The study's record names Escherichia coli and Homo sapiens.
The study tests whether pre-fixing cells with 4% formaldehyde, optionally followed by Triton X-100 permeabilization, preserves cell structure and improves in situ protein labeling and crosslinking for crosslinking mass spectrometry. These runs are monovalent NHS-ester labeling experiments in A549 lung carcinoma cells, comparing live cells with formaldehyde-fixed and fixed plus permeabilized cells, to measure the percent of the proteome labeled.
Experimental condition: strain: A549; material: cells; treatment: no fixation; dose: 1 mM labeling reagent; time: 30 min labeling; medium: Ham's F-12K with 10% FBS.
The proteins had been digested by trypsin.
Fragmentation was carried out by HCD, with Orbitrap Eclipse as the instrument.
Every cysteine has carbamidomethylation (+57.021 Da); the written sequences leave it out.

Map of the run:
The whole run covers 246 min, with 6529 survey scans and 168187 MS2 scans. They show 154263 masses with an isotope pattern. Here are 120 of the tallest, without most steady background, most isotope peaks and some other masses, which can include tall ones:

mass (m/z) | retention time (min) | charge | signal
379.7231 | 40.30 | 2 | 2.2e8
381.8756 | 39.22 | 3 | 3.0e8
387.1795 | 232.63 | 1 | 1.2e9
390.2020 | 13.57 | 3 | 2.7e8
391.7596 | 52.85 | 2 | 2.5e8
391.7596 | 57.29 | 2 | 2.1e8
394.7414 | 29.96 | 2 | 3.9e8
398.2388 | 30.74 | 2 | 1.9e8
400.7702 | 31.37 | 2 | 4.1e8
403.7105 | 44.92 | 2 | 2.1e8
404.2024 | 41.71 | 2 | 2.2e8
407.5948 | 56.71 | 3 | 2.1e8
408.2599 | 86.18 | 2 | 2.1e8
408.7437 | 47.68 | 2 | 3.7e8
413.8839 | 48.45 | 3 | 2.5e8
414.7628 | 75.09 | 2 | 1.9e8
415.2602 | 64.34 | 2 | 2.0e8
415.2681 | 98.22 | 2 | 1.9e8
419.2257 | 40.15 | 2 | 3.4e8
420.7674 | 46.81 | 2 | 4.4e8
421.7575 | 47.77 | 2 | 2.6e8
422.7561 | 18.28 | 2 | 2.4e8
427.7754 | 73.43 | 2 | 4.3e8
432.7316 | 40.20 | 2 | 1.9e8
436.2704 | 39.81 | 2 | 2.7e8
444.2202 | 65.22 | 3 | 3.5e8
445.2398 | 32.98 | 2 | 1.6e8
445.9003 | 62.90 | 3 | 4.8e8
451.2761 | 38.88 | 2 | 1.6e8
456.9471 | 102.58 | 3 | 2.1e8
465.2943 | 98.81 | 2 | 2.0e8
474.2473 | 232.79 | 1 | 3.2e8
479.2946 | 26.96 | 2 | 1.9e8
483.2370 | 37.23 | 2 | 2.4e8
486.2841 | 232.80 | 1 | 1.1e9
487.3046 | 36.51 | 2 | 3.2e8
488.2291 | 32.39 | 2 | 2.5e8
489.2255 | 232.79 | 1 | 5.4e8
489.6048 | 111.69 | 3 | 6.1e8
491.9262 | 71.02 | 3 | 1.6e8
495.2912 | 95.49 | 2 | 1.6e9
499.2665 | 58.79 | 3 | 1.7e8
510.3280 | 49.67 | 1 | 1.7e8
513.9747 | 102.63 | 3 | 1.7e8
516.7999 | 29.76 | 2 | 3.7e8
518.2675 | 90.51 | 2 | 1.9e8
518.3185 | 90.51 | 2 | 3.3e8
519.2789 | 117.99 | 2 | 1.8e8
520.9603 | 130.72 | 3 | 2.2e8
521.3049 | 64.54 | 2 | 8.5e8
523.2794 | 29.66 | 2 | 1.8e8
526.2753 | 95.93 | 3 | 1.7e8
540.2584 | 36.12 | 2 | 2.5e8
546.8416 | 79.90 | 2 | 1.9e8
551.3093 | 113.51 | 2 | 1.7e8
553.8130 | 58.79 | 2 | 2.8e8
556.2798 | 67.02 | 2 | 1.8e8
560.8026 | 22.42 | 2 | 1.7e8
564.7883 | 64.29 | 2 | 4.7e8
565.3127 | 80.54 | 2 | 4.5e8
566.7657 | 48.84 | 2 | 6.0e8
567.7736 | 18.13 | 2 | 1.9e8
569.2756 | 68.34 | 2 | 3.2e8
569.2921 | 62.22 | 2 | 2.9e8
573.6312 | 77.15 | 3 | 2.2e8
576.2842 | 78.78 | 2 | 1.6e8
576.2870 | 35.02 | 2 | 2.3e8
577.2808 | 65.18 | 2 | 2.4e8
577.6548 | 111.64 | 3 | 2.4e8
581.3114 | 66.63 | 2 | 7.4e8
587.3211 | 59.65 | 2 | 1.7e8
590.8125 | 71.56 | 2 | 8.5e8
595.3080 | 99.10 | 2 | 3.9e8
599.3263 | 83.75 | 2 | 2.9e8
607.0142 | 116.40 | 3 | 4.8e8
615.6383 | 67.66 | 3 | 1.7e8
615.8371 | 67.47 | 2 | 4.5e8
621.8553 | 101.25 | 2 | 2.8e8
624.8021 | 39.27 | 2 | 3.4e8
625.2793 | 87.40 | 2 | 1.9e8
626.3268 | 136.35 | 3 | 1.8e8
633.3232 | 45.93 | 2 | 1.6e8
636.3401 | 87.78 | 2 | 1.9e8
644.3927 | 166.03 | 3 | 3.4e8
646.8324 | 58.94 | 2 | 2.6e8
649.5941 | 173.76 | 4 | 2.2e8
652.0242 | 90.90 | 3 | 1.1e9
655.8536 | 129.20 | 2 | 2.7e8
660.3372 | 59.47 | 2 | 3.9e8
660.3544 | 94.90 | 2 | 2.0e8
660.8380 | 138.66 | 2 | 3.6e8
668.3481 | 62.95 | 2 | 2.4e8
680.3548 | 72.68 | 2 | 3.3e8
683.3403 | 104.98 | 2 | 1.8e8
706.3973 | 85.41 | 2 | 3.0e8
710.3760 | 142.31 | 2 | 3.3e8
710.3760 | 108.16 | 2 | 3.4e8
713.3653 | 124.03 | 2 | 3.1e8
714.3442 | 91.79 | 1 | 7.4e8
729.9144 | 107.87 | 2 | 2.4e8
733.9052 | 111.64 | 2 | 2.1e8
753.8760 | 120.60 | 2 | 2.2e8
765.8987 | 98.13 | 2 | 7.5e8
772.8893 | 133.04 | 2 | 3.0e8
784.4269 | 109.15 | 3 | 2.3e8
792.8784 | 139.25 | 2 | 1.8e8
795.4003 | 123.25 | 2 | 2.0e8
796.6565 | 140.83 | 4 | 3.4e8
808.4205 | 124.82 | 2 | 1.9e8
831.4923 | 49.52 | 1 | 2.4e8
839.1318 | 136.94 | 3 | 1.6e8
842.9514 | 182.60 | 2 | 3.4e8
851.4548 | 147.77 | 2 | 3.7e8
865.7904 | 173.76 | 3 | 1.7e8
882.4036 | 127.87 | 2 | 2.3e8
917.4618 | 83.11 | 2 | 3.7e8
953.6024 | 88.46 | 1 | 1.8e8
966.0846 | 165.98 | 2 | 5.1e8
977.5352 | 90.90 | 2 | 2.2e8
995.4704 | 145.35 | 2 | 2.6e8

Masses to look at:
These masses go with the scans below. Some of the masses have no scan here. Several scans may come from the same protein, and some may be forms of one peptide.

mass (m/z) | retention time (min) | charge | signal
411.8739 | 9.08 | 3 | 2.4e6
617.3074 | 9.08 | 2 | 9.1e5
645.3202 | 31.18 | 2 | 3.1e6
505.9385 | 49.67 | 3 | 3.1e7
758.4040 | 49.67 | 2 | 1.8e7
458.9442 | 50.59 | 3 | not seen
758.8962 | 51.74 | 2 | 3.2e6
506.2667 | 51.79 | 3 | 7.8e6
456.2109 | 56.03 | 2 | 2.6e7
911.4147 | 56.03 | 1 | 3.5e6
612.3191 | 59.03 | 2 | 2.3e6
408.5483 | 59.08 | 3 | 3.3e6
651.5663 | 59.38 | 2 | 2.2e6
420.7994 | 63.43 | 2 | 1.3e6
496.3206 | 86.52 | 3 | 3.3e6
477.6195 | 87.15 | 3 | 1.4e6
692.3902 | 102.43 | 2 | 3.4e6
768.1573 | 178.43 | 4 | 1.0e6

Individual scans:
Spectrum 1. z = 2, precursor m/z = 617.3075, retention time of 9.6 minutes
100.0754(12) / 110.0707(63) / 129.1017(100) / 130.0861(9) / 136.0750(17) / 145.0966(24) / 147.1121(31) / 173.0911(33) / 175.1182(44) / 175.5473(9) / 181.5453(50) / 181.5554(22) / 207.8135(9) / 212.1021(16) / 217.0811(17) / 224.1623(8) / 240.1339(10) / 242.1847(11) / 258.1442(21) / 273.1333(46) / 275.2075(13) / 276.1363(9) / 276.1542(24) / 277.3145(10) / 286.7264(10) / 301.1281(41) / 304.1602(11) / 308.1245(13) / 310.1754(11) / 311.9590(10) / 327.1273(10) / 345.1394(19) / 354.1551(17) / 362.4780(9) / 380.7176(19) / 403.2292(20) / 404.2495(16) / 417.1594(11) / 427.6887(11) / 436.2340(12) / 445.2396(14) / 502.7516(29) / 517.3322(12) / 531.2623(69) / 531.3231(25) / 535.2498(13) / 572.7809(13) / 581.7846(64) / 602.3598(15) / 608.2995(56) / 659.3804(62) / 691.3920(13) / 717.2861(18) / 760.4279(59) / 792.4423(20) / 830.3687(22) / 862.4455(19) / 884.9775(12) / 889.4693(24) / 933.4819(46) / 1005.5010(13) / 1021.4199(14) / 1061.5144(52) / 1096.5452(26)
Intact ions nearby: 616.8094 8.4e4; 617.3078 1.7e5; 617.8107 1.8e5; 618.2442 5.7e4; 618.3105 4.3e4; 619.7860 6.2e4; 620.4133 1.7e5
Shortlist:
#1 ATGDETGAKVER - very high
Source protein: Small ribosomal subunit protein eS1 (RPS3A, P61247)
Identified fragments:
- 145.0966: a2
- 173.0911: b2
- 175.1182: y1
- 212.1021: b3-H2O
- 304.1602: y2
- 327.1273: b4-H2O
- 345.1394: b4
- 380.7176: y7^2+
- 403.2292: y3
- 436.2340: y8-H2O^2+
- 445.2396: y8^2+
- 502.7516: y9^2+
- 531.2623: y10^2+
- 531.3231: y4
- 572.7809: y11-H2O^2+
- 581.7846: y11^2+
- 602.3598: y5
- 608.2995: p-H2O^2+
- 659.3804: y6
- 760.4279: y7
- 889.4693: y8
- 1061.5144: y10

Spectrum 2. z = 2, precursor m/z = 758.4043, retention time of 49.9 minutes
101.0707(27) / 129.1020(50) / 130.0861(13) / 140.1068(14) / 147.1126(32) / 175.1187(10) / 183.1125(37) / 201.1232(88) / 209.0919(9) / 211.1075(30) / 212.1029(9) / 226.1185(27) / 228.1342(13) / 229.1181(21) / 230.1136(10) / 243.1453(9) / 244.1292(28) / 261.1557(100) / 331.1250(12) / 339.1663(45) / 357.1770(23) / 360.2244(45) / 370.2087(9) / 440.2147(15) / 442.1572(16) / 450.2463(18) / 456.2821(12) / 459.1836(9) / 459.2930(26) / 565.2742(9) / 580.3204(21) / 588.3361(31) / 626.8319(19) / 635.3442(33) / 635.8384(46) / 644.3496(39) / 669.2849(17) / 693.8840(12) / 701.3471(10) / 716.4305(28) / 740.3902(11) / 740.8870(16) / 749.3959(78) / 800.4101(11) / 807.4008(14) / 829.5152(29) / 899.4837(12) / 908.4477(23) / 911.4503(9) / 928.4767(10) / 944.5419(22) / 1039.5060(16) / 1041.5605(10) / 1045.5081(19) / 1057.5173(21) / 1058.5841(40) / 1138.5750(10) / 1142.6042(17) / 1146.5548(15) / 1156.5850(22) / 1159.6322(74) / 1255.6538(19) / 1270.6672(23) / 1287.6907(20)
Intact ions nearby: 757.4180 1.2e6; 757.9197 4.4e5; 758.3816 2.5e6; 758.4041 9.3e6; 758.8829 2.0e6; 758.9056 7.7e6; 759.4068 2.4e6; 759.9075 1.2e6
Shortlist:
#1 EVQTNDLKEVVNK - very high
Source protein: Small ribosomal subunit protein eS1 (RPS3A, P61247)
Identified fragments:
- 101.0707: immonium Q
- 129.1020: y1-H2O
- 130.0861: y1-NH3
- 147.1126: y1
- 201.1232: a2
- 211.1075: b2-H2O
- 212.1029: internal-QT-H2O
- 228.1342: internal-VQ
- 229.1181: b2
- 230.1136: internal-QT
- 243.1453: y2-H2O
- 244.1292: y2-NH3
- 261.1557: y2
- 331.1250: internal-TND
- 339.1663: b3-H2O
- 357.1770: b3
- 360.2244: y3
- 440.2147: b4-H2O
- 456.2821: internal-KEVV
- 459.1836: internal-QTND
- 459.2930: y4
- 580.3204: y10^2+
- 588.3361: y5
- 635.3442: y11-H2O^2+
- 635.8384: y11-NH3^2+
- 644.3496: y11^2+
- 669.2849: b6-H2O
- 693.8840: y12^2+
- 716.4305: y6
- 749.3959: p-H2O^2+
- 829.5152: y7
- 911.4503: b8-NH3
- 928.4767: b8
- 944.5419: y8
- 1039.5060: b9-H2O
- 1041.5605: y9-NH3
- 1057.5173: b9
- 1058.5841: y9
- 1138.5750: b10-H2O
- 1142.6042: y10-NH3
- 1156.5850: b10
- 1159.6322: y10
- 1255.6538: b11
- 1270.6672: y11-NH3
- 1287.6907: y11

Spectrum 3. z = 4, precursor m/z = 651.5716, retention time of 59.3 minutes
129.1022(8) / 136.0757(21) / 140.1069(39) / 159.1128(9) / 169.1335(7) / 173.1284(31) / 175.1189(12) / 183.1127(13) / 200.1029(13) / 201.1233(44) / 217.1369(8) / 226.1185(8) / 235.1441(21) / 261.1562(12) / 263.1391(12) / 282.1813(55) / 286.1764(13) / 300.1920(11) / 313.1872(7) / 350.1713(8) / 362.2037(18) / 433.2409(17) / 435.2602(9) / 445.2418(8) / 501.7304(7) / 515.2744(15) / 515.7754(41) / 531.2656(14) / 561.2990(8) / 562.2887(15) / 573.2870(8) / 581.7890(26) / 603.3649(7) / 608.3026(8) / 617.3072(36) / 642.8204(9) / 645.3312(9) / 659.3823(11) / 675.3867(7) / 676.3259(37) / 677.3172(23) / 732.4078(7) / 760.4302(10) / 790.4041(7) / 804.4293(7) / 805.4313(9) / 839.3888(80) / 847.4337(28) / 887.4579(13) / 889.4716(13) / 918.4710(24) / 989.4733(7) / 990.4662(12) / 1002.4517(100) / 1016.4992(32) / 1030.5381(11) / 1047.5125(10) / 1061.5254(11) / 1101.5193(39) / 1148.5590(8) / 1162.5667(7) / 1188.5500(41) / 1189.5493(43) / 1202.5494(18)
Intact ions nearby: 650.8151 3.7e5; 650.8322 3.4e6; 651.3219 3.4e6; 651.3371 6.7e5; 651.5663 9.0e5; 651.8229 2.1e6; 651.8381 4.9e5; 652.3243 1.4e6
Shortlist:
#1 LMELHGEGSSSGK[Propionyl]ATGDETGAKVER at M+1 - low
Source protein: Small ribosomal subunit protein eS1 (RPS3A, P61247), if the peptide is right
Identified fragments:
- 175.1189: y1
- 217.1369: a2
- 445.2418: y8^2+
- 531.2656: y10^2+
- 581.7890: y11^2+
- 608.3026: y12-H2O^2+
- 617.3072: y12^2+
- 659.3823: y6
- 676.3259: b13-H2O^2+
- 760.4302: y7
- 889.4716: y8
- 1061.5254: y10
- 1162.5667: y11

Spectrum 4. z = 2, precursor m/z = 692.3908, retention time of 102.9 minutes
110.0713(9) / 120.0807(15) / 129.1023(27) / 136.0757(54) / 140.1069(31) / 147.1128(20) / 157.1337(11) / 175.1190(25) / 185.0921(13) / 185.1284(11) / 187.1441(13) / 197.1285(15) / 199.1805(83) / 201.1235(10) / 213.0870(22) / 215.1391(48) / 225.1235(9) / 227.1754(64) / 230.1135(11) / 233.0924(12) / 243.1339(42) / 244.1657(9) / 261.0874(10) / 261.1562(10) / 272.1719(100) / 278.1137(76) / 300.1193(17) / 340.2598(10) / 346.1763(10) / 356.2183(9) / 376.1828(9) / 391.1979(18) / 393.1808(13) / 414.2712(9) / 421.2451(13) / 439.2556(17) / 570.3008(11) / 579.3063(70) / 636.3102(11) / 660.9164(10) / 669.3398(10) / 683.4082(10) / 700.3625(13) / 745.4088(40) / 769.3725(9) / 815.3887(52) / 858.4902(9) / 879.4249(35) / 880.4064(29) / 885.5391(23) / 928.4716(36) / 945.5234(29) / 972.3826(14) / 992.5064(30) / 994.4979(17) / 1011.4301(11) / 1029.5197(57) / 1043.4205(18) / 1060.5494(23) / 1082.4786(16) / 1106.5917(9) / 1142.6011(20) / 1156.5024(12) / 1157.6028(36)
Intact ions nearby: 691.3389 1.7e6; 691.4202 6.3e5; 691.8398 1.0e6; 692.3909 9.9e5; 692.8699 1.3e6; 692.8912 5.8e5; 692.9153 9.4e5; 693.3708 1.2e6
Shortlist:
#1 LIPDSIGK[Propionyl]DIEK - high
Source protein: Small ribosomal subunit protein eS1 (RPS3A, P61247)
Identified fragments:
- 129.1023: y1-H2O
- 147.1128: y1
- 199.1805: a2
- 227.1754: b2
- 300.1193: internal-PDS
- 421.2451: b4-H2O
- 439.2556: b4
- 570.3008: y10-H2O^2+
- 579.3063: y10^2+
- 745.4088: y6
- 858.4902: y7
- 945.5234: y8
- 1060.5494: y9
- 1157.6028: y10

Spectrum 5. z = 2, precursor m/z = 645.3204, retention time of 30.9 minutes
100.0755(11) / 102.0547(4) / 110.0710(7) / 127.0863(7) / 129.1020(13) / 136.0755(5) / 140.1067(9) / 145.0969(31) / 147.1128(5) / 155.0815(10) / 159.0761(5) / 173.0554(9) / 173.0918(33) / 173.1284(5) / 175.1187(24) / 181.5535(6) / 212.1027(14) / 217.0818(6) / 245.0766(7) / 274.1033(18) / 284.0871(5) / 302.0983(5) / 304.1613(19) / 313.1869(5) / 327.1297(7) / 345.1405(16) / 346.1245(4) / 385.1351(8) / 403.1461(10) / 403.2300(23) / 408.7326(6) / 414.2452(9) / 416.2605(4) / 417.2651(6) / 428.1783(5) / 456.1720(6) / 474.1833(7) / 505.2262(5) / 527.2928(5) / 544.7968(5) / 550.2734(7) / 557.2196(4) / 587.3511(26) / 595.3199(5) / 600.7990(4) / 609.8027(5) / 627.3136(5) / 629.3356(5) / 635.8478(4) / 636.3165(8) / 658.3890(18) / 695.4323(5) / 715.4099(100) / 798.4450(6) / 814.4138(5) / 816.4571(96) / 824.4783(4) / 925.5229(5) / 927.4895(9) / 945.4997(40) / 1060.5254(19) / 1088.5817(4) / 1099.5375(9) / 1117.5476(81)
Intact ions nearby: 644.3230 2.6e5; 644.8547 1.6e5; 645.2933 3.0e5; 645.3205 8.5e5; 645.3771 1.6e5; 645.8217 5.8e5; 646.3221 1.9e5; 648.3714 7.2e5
Against scan 1, this peptide measures about 56.03 Da heavier. The peaks in common include that scan's b2, b4, y1, y2 and y3. Shifted by that mass, divided by the ion's charge: scan 1's y4 to 587.3511, y5 to 658.3890, y6 to 715.4099, y7 to 816.4571, y7^2+ to 408.7326.
Shortlist:
#1 ATGDETGAK[Propionyl]VER - high
Source protein: Small ribosomal subunit protein eS1 (RPS3A, P61247)
Identified fragments:
- 102.0547: immonium E
- 145.0969: a2
- 155.0815: b2-H2O
- 159.0761: internal-TG
- 173.0554: internal-GD
- 173.0918: b2
- 175.1187: y1
- 212.1027: b3-H2O
- 217.0818: internal-DE-CO
- 245.0766: internal-DE
- 274.1033: internal-TGD
- 284.0871: internal-GDE-H2O
- 302.0983: internal-GDE
- 304.1613: y2
- 313.1869: internal-GAK[Propionyl]
- 327.1297: b4-H2O
- 345.1405: b4
- 346.1245: internal-DET
- 403.1461: internal-TGDE
- 403.2300: y3
- 408.7326: y7^2+
- 456.1720: b5-H2O
- 474.1833: b5
- 550.2734: y10-H2O^2+
- 557.2196: b6-H2O
- 587.3511: y4
- 600.7990: y11-H2O^2+
- 609.8027: y11^2+
- 636.3165: p-H2O^2+
- 658.3890: y5
- 715.4099: y6
- 798.4450: y7-H2O
- 816.4571: y7
- 927.4895: y8-H2O
- 945.4997: y8
- 1060.5254: y9
- 1099.5375: y10-H2O
- 1117.5476: y10

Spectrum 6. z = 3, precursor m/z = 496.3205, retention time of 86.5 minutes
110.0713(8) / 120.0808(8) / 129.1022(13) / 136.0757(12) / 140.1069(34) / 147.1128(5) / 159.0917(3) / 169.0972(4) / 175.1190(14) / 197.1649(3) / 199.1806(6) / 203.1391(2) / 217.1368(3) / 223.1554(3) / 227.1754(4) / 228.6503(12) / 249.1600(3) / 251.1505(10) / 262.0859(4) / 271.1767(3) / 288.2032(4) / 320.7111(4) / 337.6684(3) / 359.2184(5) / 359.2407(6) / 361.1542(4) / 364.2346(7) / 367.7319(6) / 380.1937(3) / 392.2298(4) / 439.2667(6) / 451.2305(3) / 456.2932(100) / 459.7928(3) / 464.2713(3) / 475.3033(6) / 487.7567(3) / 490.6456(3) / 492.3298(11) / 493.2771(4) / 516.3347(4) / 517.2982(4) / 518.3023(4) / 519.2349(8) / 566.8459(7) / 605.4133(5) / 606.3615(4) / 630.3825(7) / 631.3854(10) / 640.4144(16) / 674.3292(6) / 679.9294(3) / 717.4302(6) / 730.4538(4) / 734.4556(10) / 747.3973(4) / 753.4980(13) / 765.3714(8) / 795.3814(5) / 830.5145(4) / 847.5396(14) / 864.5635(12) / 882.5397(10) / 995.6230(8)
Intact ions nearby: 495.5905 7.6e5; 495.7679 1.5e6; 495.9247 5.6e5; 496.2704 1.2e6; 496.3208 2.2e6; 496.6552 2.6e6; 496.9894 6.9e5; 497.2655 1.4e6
Shortlist:
#1 KLIHLEIK[Propionyl]PAIR - high
Source protein: Dual specificity mitogen-activated protein kinase kinase 1 (MAP2K1, Q02750) (or a close relative)
Identified fragments:
- 110.0713: immonium H
- 169.0972: internal-PA
- 175.1190: y1
- 199.1806: internal-LI-CO
- 223.1554: internal-IH-CO
- 227.1754: internal-LI
- 228.6503: y4^2+
- 251.1505: internal-IH
- 271.1767: y2-NH3
- 288.2032: y2
- 320.7111: y5^2+
- 359.2184: b6-NH3^2+
- 359.2407: y3
- 364.2346: internal-LIH
- 367.7319: b6^2+
- 380.1937: internal-HLE
- 439.2667: y4-NH3
- 456.2932: y4
- 475.3033: b4-NH3
- 490.6456: p-NH3^3+
- 492.3298: b4
- 493.2771: internal-IHLE
- 516.3347: b8^2+
- 566.8459: y9^2+
- 605.4133: b5
- 640.4144: y5
- 679.9294: y11^2+
- 717.4302: b6-NH3
- 734.4556: b6
- 753.4980: y6
- 830.5145: b7-NH3
- 847.5396: b7
- 882.5397: y7
- 995.6230: y8

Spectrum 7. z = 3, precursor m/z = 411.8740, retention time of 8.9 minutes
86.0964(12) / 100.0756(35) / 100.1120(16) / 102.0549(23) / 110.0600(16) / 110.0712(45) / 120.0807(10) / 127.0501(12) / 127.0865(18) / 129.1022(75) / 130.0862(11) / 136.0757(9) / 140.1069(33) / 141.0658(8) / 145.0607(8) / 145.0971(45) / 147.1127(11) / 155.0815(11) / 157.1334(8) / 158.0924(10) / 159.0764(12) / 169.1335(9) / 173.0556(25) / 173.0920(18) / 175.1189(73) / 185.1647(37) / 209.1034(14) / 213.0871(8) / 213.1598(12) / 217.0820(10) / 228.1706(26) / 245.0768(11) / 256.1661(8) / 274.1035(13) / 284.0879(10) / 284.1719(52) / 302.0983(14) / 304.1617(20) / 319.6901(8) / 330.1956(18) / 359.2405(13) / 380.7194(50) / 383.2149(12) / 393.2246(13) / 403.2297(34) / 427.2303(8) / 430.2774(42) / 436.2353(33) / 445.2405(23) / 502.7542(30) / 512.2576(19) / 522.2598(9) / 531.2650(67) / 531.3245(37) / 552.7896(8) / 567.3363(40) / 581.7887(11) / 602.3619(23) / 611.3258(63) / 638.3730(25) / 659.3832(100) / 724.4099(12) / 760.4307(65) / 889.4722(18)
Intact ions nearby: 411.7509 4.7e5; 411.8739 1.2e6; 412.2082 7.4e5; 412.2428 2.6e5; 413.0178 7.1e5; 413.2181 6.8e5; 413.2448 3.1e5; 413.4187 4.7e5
The same neutral mass as scan 1, in a different charge state. Recurring here: that scan's y6, y7, y7^2+, y8, y8^2+, y9^2+, y10^2+ and y11^2+.
Shortlist:
#1 ATGDETGAKVER - very high
Source protein: Small ribosomal subunit protein eS1 (RPS3A, P61247)
Identified fragments:
- 102.0549: immonium E
- 141.0658: internal-TG-H2O
- 145.0607: internal-GD-CO
- 145.0971: a2
- 155.0815: b2-H2O
- 158.0924: y1-NH3
- 159.0764: internal-TG
- 173.0556: internal-GD
- 173.0920: b2
- 175.1189: y1
- 217.0820: internal-DE-CO
- 228.1706: internal-KV
- 245.0768: internal-DE
- 274.1035: internal-TGD
- 284.0879: internal-GDE-H2O
- 302.0983: internal-GDE
- 304.1617: y2
- 330.1956: y6^2+
- 380.7194: y7^2+
- 403.2297: y3
- 436.2353: y8-H2O^2+
- 445.2405: y8^2+
- 502.7542: y9^2+
- 522.2598: y10-H2O^2+
- 531.2650: y10^2+
- 531.3245: y4
- 581.7887: y11^2+
- 602.3619: y5
- 659.3832: y6
- 760.4307: y7
- 889.4722: y8
Apparently also in the isolation window: VIVEHAR (2+), giving b2 213.1598, y3 383.2149, y4 512.2576, y5 611.3258, y6 724.4099

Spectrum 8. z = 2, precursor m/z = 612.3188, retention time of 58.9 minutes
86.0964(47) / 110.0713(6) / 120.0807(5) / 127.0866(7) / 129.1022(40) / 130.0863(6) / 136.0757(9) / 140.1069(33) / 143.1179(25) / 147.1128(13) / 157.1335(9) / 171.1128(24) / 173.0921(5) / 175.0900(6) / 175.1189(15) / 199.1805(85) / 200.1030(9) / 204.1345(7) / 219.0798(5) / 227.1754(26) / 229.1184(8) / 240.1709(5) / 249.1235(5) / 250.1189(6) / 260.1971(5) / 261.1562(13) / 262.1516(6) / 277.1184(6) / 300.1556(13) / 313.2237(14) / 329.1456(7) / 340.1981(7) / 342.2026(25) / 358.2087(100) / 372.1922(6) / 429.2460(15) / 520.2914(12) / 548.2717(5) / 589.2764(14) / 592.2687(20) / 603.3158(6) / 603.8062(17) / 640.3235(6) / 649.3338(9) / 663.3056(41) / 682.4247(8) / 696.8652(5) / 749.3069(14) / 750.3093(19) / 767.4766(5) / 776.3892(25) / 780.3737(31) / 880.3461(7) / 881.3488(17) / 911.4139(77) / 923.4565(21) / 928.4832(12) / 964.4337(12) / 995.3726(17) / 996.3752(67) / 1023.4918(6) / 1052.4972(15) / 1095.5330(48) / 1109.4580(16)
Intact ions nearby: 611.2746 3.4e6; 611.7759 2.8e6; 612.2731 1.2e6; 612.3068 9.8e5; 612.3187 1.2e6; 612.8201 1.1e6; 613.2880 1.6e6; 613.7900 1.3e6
Shortlist:
#1 KK[Propionyl]MMEIMTR - high
Source protein: Small ribosomal subunit protein eS1 (RPS3A, P61247)
Identified fragments:
- 86.0964: immonium L/I
- 175.1189: y1
- 313.2237: b2
- 520.2914: y4
- 548.2717: y8^2+
- 603.3158: p-H2O^2+
- 603.8062: p-NH3^2+
- 649.3338: y5
- 780.3737: y6
- 911.4139: y7
- 1095.5330: y8

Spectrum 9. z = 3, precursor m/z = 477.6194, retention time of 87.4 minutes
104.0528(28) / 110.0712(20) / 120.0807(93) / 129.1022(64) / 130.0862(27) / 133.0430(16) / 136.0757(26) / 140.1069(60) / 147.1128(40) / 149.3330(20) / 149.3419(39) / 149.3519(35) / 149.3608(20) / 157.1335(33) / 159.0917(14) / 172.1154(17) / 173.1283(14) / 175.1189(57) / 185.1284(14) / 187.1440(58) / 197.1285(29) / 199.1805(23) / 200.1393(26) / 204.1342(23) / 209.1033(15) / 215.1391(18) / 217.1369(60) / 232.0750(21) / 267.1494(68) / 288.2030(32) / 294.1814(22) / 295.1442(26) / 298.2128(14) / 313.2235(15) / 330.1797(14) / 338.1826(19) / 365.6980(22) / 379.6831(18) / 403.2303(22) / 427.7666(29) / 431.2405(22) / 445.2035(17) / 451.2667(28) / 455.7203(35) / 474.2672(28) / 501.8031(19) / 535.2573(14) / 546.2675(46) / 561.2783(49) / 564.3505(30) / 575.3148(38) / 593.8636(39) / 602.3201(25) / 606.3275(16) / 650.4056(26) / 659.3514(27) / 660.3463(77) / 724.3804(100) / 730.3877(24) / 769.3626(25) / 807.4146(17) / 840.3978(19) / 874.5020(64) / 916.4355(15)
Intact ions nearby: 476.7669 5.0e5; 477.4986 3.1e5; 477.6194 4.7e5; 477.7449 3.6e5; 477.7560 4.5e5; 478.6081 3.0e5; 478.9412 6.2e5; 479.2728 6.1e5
Shortlist:
#1 MLK[Propionyl]KPK[Propionyl]FELGK - moderate
#2 MLKK[Propionyl]PK[Propionyl]FELGK - very low
Source protein: Small ribosomal subunit protein eS1 (RPS3A, P61247)
Identified fragments (best match):
- 104.0528: immonium M
- 120.0807: immonium F
- 129.1022: y1-H2O
- 130.0862: y1-NH3
- 147.1128: y1
- 204.1342: y2
- 217.1369: a2
- 501.8031: y8^2+
- 575.3148: y5-H2O
- 593.8636: y9^2+
- 650.4056: y10^2+
- 874.5020: y7

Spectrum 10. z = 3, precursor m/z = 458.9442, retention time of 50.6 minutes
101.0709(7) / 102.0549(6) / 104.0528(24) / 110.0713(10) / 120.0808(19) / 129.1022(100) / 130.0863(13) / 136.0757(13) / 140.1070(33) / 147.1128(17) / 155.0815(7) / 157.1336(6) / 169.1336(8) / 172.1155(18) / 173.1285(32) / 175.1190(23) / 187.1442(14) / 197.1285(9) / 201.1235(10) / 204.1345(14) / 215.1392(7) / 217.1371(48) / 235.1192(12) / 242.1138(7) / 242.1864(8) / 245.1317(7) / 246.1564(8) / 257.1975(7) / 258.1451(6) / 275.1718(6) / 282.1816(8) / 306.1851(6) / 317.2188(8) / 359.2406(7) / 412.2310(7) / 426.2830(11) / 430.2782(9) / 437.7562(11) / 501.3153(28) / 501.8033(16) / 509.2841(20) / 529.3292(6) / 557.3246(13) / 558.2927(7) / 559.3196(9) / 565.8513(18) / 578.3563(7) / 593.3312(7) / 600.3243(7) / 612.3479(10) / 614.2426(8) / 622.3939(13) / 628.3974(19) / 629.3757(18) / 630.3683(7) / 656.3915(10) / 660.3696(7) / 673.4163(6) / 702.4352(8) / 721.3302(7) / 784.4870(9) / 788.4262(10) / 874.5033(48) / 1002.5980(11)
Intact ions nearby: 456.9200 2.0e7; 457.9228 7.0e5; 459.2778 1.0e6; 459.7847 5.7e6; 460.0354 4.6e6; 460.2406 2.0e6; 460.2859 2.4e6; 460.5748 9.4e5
Shortlist:
#1 MLKKPK[Propionyl]FELGK - high
Source protein: Small ribosomal subunit protein eS1 (RPS3A, P61247)
Identified fragments:
- 102.0549: immonium E
- 104.0528: immonium M
- 120.0808: immonium F
- 129.1022: y1-H2O
- 130.0863: y1-NH3
- 147.1128: y1
- 204.1345: y2
- 217.1371: a2
- 245.1317: b2
- 317.2188: y3
- 437.7562: y7^2+
- 501.8033: y8^2+
- 558.2927: internal-PK[Propionyl]FE
- 565.8513: y9^2+
- 593.3312: y5
- 622.3939: y10^2+
- 874.5033: y7
- 1002.5980: y8

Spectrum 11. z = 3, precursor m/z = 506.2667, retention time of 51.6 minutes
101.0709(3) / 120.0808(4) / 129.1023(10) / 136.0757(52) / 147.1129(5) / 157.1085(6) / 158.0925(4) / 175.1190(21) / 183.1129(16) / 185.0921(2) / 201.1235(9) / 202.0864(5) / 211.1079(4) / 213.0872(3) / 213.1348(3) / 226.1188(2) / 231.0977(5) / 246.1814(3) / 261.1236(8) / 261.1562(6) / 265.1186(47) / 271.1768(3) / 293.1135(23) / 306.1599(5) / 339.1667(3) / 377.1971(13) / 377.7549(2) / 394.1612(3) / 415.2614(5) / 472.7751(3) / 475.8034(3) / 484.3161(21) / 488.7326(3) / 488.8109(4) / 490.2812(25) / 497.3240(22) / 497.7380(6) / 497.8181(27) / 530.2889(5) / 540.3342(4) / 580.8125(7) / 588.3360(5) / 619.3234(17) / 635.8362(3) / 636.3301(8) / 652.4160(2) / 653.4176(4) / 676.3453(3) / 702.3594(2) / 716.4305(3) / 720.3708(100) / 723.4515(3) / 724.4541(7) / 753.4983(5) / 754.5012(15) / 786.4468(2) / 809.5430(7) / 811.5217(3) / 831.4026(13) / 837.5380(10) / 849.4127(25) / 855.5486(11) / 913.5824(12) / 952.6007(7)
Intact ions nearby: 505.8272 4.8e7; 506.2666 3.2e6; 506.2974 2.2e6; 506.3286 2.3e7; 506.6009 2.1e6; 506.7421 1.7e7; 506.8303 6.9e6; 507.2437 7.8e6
Against scan 2, the neutral mass is about 0.98 Da heavier. Shared peaks include that scan's y1, y2, y5 and y6. Shifted by that mass, divided by the ion's charge: scan 2's y10^2+ to 580.8125.
Shortlist:
#1 EVQTN[Deamidated]DLKEVVNK - high
Source protein: Small ribosomal subunit protein eS1 (RPS3A, P61247)
Identified fragments:
- 101.0709: immonium Q
- 129.1023: y1-H2O
- 147.1129: y1
- 201.1235: a2
- 211.1079: b2-H2O
- 261.1562: y2
- 339.1667: b3-H2O
- 415.2614: y7^2+
- 472.7751: y8^2+
- 530.2889: y9^2+
- 580.8125: y10^2+
- 588.3360: y5
- 635.8362: y11-H2O^2+
- 636.3301: y11-NH3^2+
- 716.4305: y6

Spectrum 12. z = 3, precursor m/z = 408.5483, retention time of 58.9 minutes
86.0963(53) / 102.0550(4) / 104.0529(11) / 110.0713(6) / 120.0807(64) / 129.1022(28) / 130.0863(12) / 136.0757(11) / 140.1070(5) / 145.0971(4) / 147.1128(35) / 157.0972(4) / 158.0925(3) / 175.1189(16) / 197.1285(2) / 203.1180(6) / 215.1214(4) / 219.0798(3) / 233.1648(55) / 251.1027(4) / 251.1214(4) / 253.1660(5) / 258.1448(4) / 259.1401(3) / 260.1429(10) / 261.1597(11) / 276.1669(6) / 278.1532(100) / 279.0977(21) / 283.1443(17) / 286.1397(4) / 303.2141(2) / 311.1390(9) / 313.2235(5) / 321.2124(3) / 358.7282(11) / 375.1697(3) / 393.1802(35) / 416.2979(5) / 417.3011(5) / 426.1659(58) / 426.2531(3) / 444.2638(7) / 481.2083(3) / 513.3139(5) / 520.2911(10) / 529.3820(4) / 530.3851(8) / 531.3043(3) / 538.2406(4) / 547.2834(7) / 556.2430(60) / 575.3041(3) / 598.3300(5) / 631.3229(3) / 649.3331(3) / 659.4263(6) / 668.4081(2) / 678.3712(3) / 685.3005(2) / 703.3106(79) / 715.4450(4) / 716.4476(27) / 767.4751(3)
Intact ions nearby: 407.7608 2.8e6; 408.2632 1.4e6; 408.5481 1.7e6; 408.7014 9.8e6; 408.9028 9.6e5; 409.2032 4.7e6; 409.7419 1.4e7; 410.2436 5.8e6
Shortlist:
#1 KK[Propionyl]MMEIMTR - very low
Source protein: Small ribosomal subunit protein eS1 (RPS3A, P61247), if the peptide is right
Identified fragments:
- 86.0963: immonium L/I
- 102.0550: immonium E
- 104.0529: immonium M
- 158.0925: y1-NH3
- 175.1189: y1
- 259.1401: y2-NH3
- 276.1669: y2
- 313.2235: b2
- 426.2531: b3-H2O
- 444.2638: b3
- 520.2911: y4
- 575.3041: b4
- 631.3229: y5-H2O
- 649.3331: y5

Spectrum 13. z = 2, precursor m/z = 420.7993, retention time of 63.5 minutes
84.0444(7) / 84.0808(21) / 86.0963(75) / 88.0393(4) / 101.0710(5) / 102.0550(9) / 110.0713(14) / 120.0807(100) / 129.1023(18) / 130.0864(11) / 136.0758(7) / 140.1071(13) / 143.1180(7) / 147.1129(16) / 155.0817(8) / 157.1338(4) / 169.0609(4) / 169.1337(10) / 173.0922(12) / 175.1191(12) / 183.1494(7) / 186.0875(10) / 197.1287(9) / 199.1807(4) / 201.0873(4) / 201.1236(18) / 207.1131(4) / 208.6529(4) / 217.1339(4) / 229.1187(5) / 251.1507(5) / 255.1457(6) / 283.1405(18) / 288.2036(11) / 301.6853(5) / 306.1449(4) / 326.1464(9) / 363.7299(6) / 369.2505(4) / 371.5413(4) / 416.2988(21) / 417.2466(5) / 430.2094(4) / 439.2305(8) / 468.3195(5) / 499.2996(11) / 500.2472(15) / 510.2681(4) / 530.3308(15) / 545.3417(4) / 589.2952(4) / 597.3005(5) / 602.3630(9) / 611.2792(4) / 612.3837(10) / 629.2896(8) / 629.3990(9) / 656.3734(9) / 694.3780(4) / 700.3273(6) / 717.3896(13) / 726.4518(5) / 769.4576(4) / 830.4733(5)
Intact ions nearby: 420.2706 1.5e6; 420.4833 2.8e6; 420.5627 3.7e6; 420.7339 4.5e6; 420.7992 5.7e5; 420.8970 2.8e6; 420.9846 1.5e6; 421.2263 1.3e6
Shortlist:
#1 ALK[Propionyl]VILK - very low
Source protein: p53 and DNA damage-regulated protein 1 (PDRG1, Q9NUG6), if the peptide is right
Identified fragments:
- 84.0808: immonium K-NH3
- 86.0963: immonium L/I
- 129.1023: y1-H2O
- 130.0864: y1-NH3
- 147.1129: y1
- 157.1338: a2
- 369.2505: b3
- 468.3195: b4

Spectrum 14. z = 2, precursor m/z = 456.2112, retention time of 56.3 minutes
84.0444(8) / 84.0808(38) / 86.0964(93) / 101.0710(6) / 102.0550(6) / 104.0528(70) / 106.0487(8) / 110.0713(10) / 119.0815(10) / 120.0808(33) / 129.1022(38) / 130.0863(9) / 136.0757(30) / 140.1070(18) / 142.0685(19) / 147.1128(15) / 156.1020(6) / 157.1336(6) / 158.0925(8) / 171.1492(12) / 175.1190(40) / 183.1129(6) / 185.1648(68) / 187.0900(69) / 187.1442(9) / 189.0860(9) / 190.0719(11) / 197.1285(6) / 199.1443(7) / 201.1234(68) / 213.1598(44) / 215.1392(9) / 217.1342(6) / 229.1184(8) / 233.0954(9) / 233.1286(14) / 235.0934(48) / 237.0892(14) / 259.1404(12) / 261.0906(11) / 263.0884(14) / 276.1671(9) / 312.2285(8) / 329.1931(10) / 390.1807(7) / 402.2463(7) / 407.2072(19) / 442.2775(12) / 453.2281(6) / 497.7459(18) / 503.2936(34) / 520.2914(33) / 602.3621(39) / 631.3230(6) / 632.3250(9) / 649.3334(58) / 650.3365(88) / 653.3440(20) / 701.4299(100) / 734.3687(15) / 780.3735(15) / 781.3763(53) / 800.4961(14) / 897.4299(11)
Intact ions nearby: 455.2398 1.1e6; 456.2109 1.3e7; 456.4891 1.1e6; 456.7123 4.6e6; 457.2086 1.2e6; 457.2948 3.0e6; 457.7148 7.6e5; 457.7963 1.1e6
Against scan 8, this peptide measures about 312.22 Da lighter. Shared peaks include that scan's y1, y4, y5 and y6.
Shortlist:
#1 MMEIMTR - very high
Source protein: Small ribosomal subunit protein eS1 (RPS3A, P61247)
Identified fragments:
- 84.0444: immonium E-H2O
- 86.0964: immonium L/I
- 102.0550: immonium E
- 104.0528: immonium M
- 158.0925: y1-NH3
- 175.1190: y1
- 235.0934: a2
- 259.1404: y2-NH3
- 263.0884: b2
- 276.1671: y2
- 390.1807: y3-NH3
- 407.2072: y3
- 520.2914: y4
- 631.3230: y5-H2O
- 649.3334: y5
- 780.3735: y6

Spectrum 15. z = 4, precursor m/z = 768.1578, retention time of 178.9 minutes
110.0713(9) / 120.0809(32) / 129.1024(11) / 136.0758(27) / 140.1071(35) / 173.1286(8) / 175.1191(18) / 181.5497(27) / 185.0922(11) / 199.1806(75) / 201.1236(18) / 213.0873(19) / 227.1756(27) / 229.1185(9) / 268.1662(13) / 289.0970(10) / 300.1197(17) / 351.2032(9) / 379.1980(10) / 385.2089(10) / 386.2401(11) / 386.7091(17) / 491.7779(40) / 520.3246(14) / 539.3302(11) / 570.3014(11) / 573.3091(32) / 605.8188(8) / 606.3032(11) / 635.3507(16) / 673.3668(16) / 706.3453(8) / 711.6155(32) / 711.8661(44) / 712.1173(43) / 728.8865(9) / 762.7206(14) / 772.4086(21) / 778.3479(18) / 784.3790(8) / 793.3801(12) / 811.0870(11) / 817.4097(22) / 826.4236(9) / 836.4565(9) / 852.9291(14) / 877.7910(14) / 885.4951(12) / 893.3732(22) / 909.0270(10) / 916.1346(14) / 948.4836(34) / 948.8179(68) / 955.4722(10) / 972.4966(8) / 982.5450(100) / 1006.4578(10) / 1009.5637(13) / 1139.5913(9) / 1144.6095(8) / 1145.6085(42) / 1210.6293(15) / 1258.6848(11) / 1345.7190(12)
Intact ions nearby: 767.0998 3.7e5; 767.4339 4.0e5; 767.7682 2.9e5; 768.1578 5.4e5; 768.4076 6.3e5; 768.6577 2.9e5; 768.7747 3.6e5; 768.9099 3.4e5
Shortlist:
#1 LIPDSIGK[Propionyl]DIEKACQSIYPLHDVFVR - low
#2 LIPDSIGKDIEK[Propionyl]ACQSIYPLHDVFVR - very low
Source protein: Small ribosomal subunit protein eS1 (RPS3A, P61247)
Identified fragments (best match):
- 110.0713: immonium H
- 120.0809: immonium F
- 136.0758: immonium Y
- 173.1286: internal-SI-CO
- 175.1191: y1
- 185.0922: internal-PD-CO
- 199.1806: a2
- 201.1236: internal-SI
- 213.0873: internal-PD
- 227.1756: b2
- 229.1185: internal-DI
- 289.0970: internal-CQ
- 300.1197: internal-PDS
- 386.7091: y6^2+
- 491.7779: y8^2+
- 520.3246: y4
- 573.3091: y9^2+
- 635.3507: y5
- 673.3668: y11^2+
- 711.6155: y24^4+
- 711.8661: y24^4+ 13C
- 712.1173: y24^4+ 13C2
- 728.8865: y12-NH3^2+
- 772.4086: y6
- 811.0870: y20^3+
- 817.4097: y13^2+
- 852.9291: y14^2+
- 877.7910: y22^3+
- 885.4951: y7
- 916.1346: y23^3+
- 948.4836: y24^3+
- 948.8179: y24^3+ 13C
- 972.4966: y16-H2O^2+
- 982.5450: y8
- 1145.6085: y9
- 1258.6848: y10
- 1345.7190: y11

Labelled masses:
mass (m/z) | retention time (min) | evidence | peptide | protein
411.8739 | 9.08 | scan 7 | ATGDETGAKVER | RPS3A
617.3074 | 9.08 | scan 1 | ATGDETGAKVER | RPS3A
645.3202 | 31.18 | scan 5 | ATGDETGAK[Propionyl]VER | RPS3A
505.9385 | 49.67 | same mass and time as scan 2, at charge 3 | EVQTNDLKEVVNK | RPS3A
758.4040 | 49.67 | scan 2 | EVQTNDLKEVVNK | RPS3A
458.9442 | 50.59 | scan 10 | MLKKPK[Propionyl]FELGK | RPS3A
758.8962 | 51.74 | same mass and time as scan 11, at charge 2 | EVQTN[Deamidated]DLKEVVNK | RPS3A
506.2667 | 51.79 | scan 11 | EVQTN[Deamidated]DLKEVVNK | RPS3A
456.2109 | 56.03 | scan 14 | MMEIMTR | RPS3A
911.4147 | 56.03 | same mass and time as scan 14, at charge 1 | MMEIMTR | RPS3A
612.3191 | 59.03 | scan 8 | KK[Propionyl]MMEIMTR | RPS3A
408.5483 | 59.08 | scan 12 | KK[Propionyl]MMEIMTR (only a guess) | RPS3A, if the peptide is right
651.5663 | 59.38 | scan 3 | LMELHGEGSSSGK[Propionyl]ATGDETGAKVER at M+1 (only a guess) | RPS3A, if the peptide is right
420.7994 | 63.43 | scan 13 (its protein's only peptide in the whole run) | ALK[Propionyl]VILK (only a guess) | PDRG1, if the peptide is right (rests on one peptide)
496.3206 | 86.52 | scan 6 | KLIHLEIK[Propionyl]PAIR | MAP2K1 (or a close relative)
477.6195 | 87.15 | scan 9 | MLK[Propionyl]KPK[Propionyl]FELGK (site uncertain) | RPS3A
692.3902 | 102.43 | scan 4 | LIPDSIGK[Propionyl]DIEK | RPS3A
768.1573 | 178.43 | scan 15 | LIPDSIGK[Propionyl]DIEKACQSIYPLHDVFVR (site uncertain) | RPS3A

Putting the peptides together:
- Scans 1, 2, 4, 5, 7, 8, 9, 10, 11, 14 and 15: 7 peptides of Small ribosomal subunit protein eS1 (RPS3A, P61247). These scans cover residues 166-213, 217-227 and 241-252 of its 264 residues. Scans 3 and 12 may belong here too.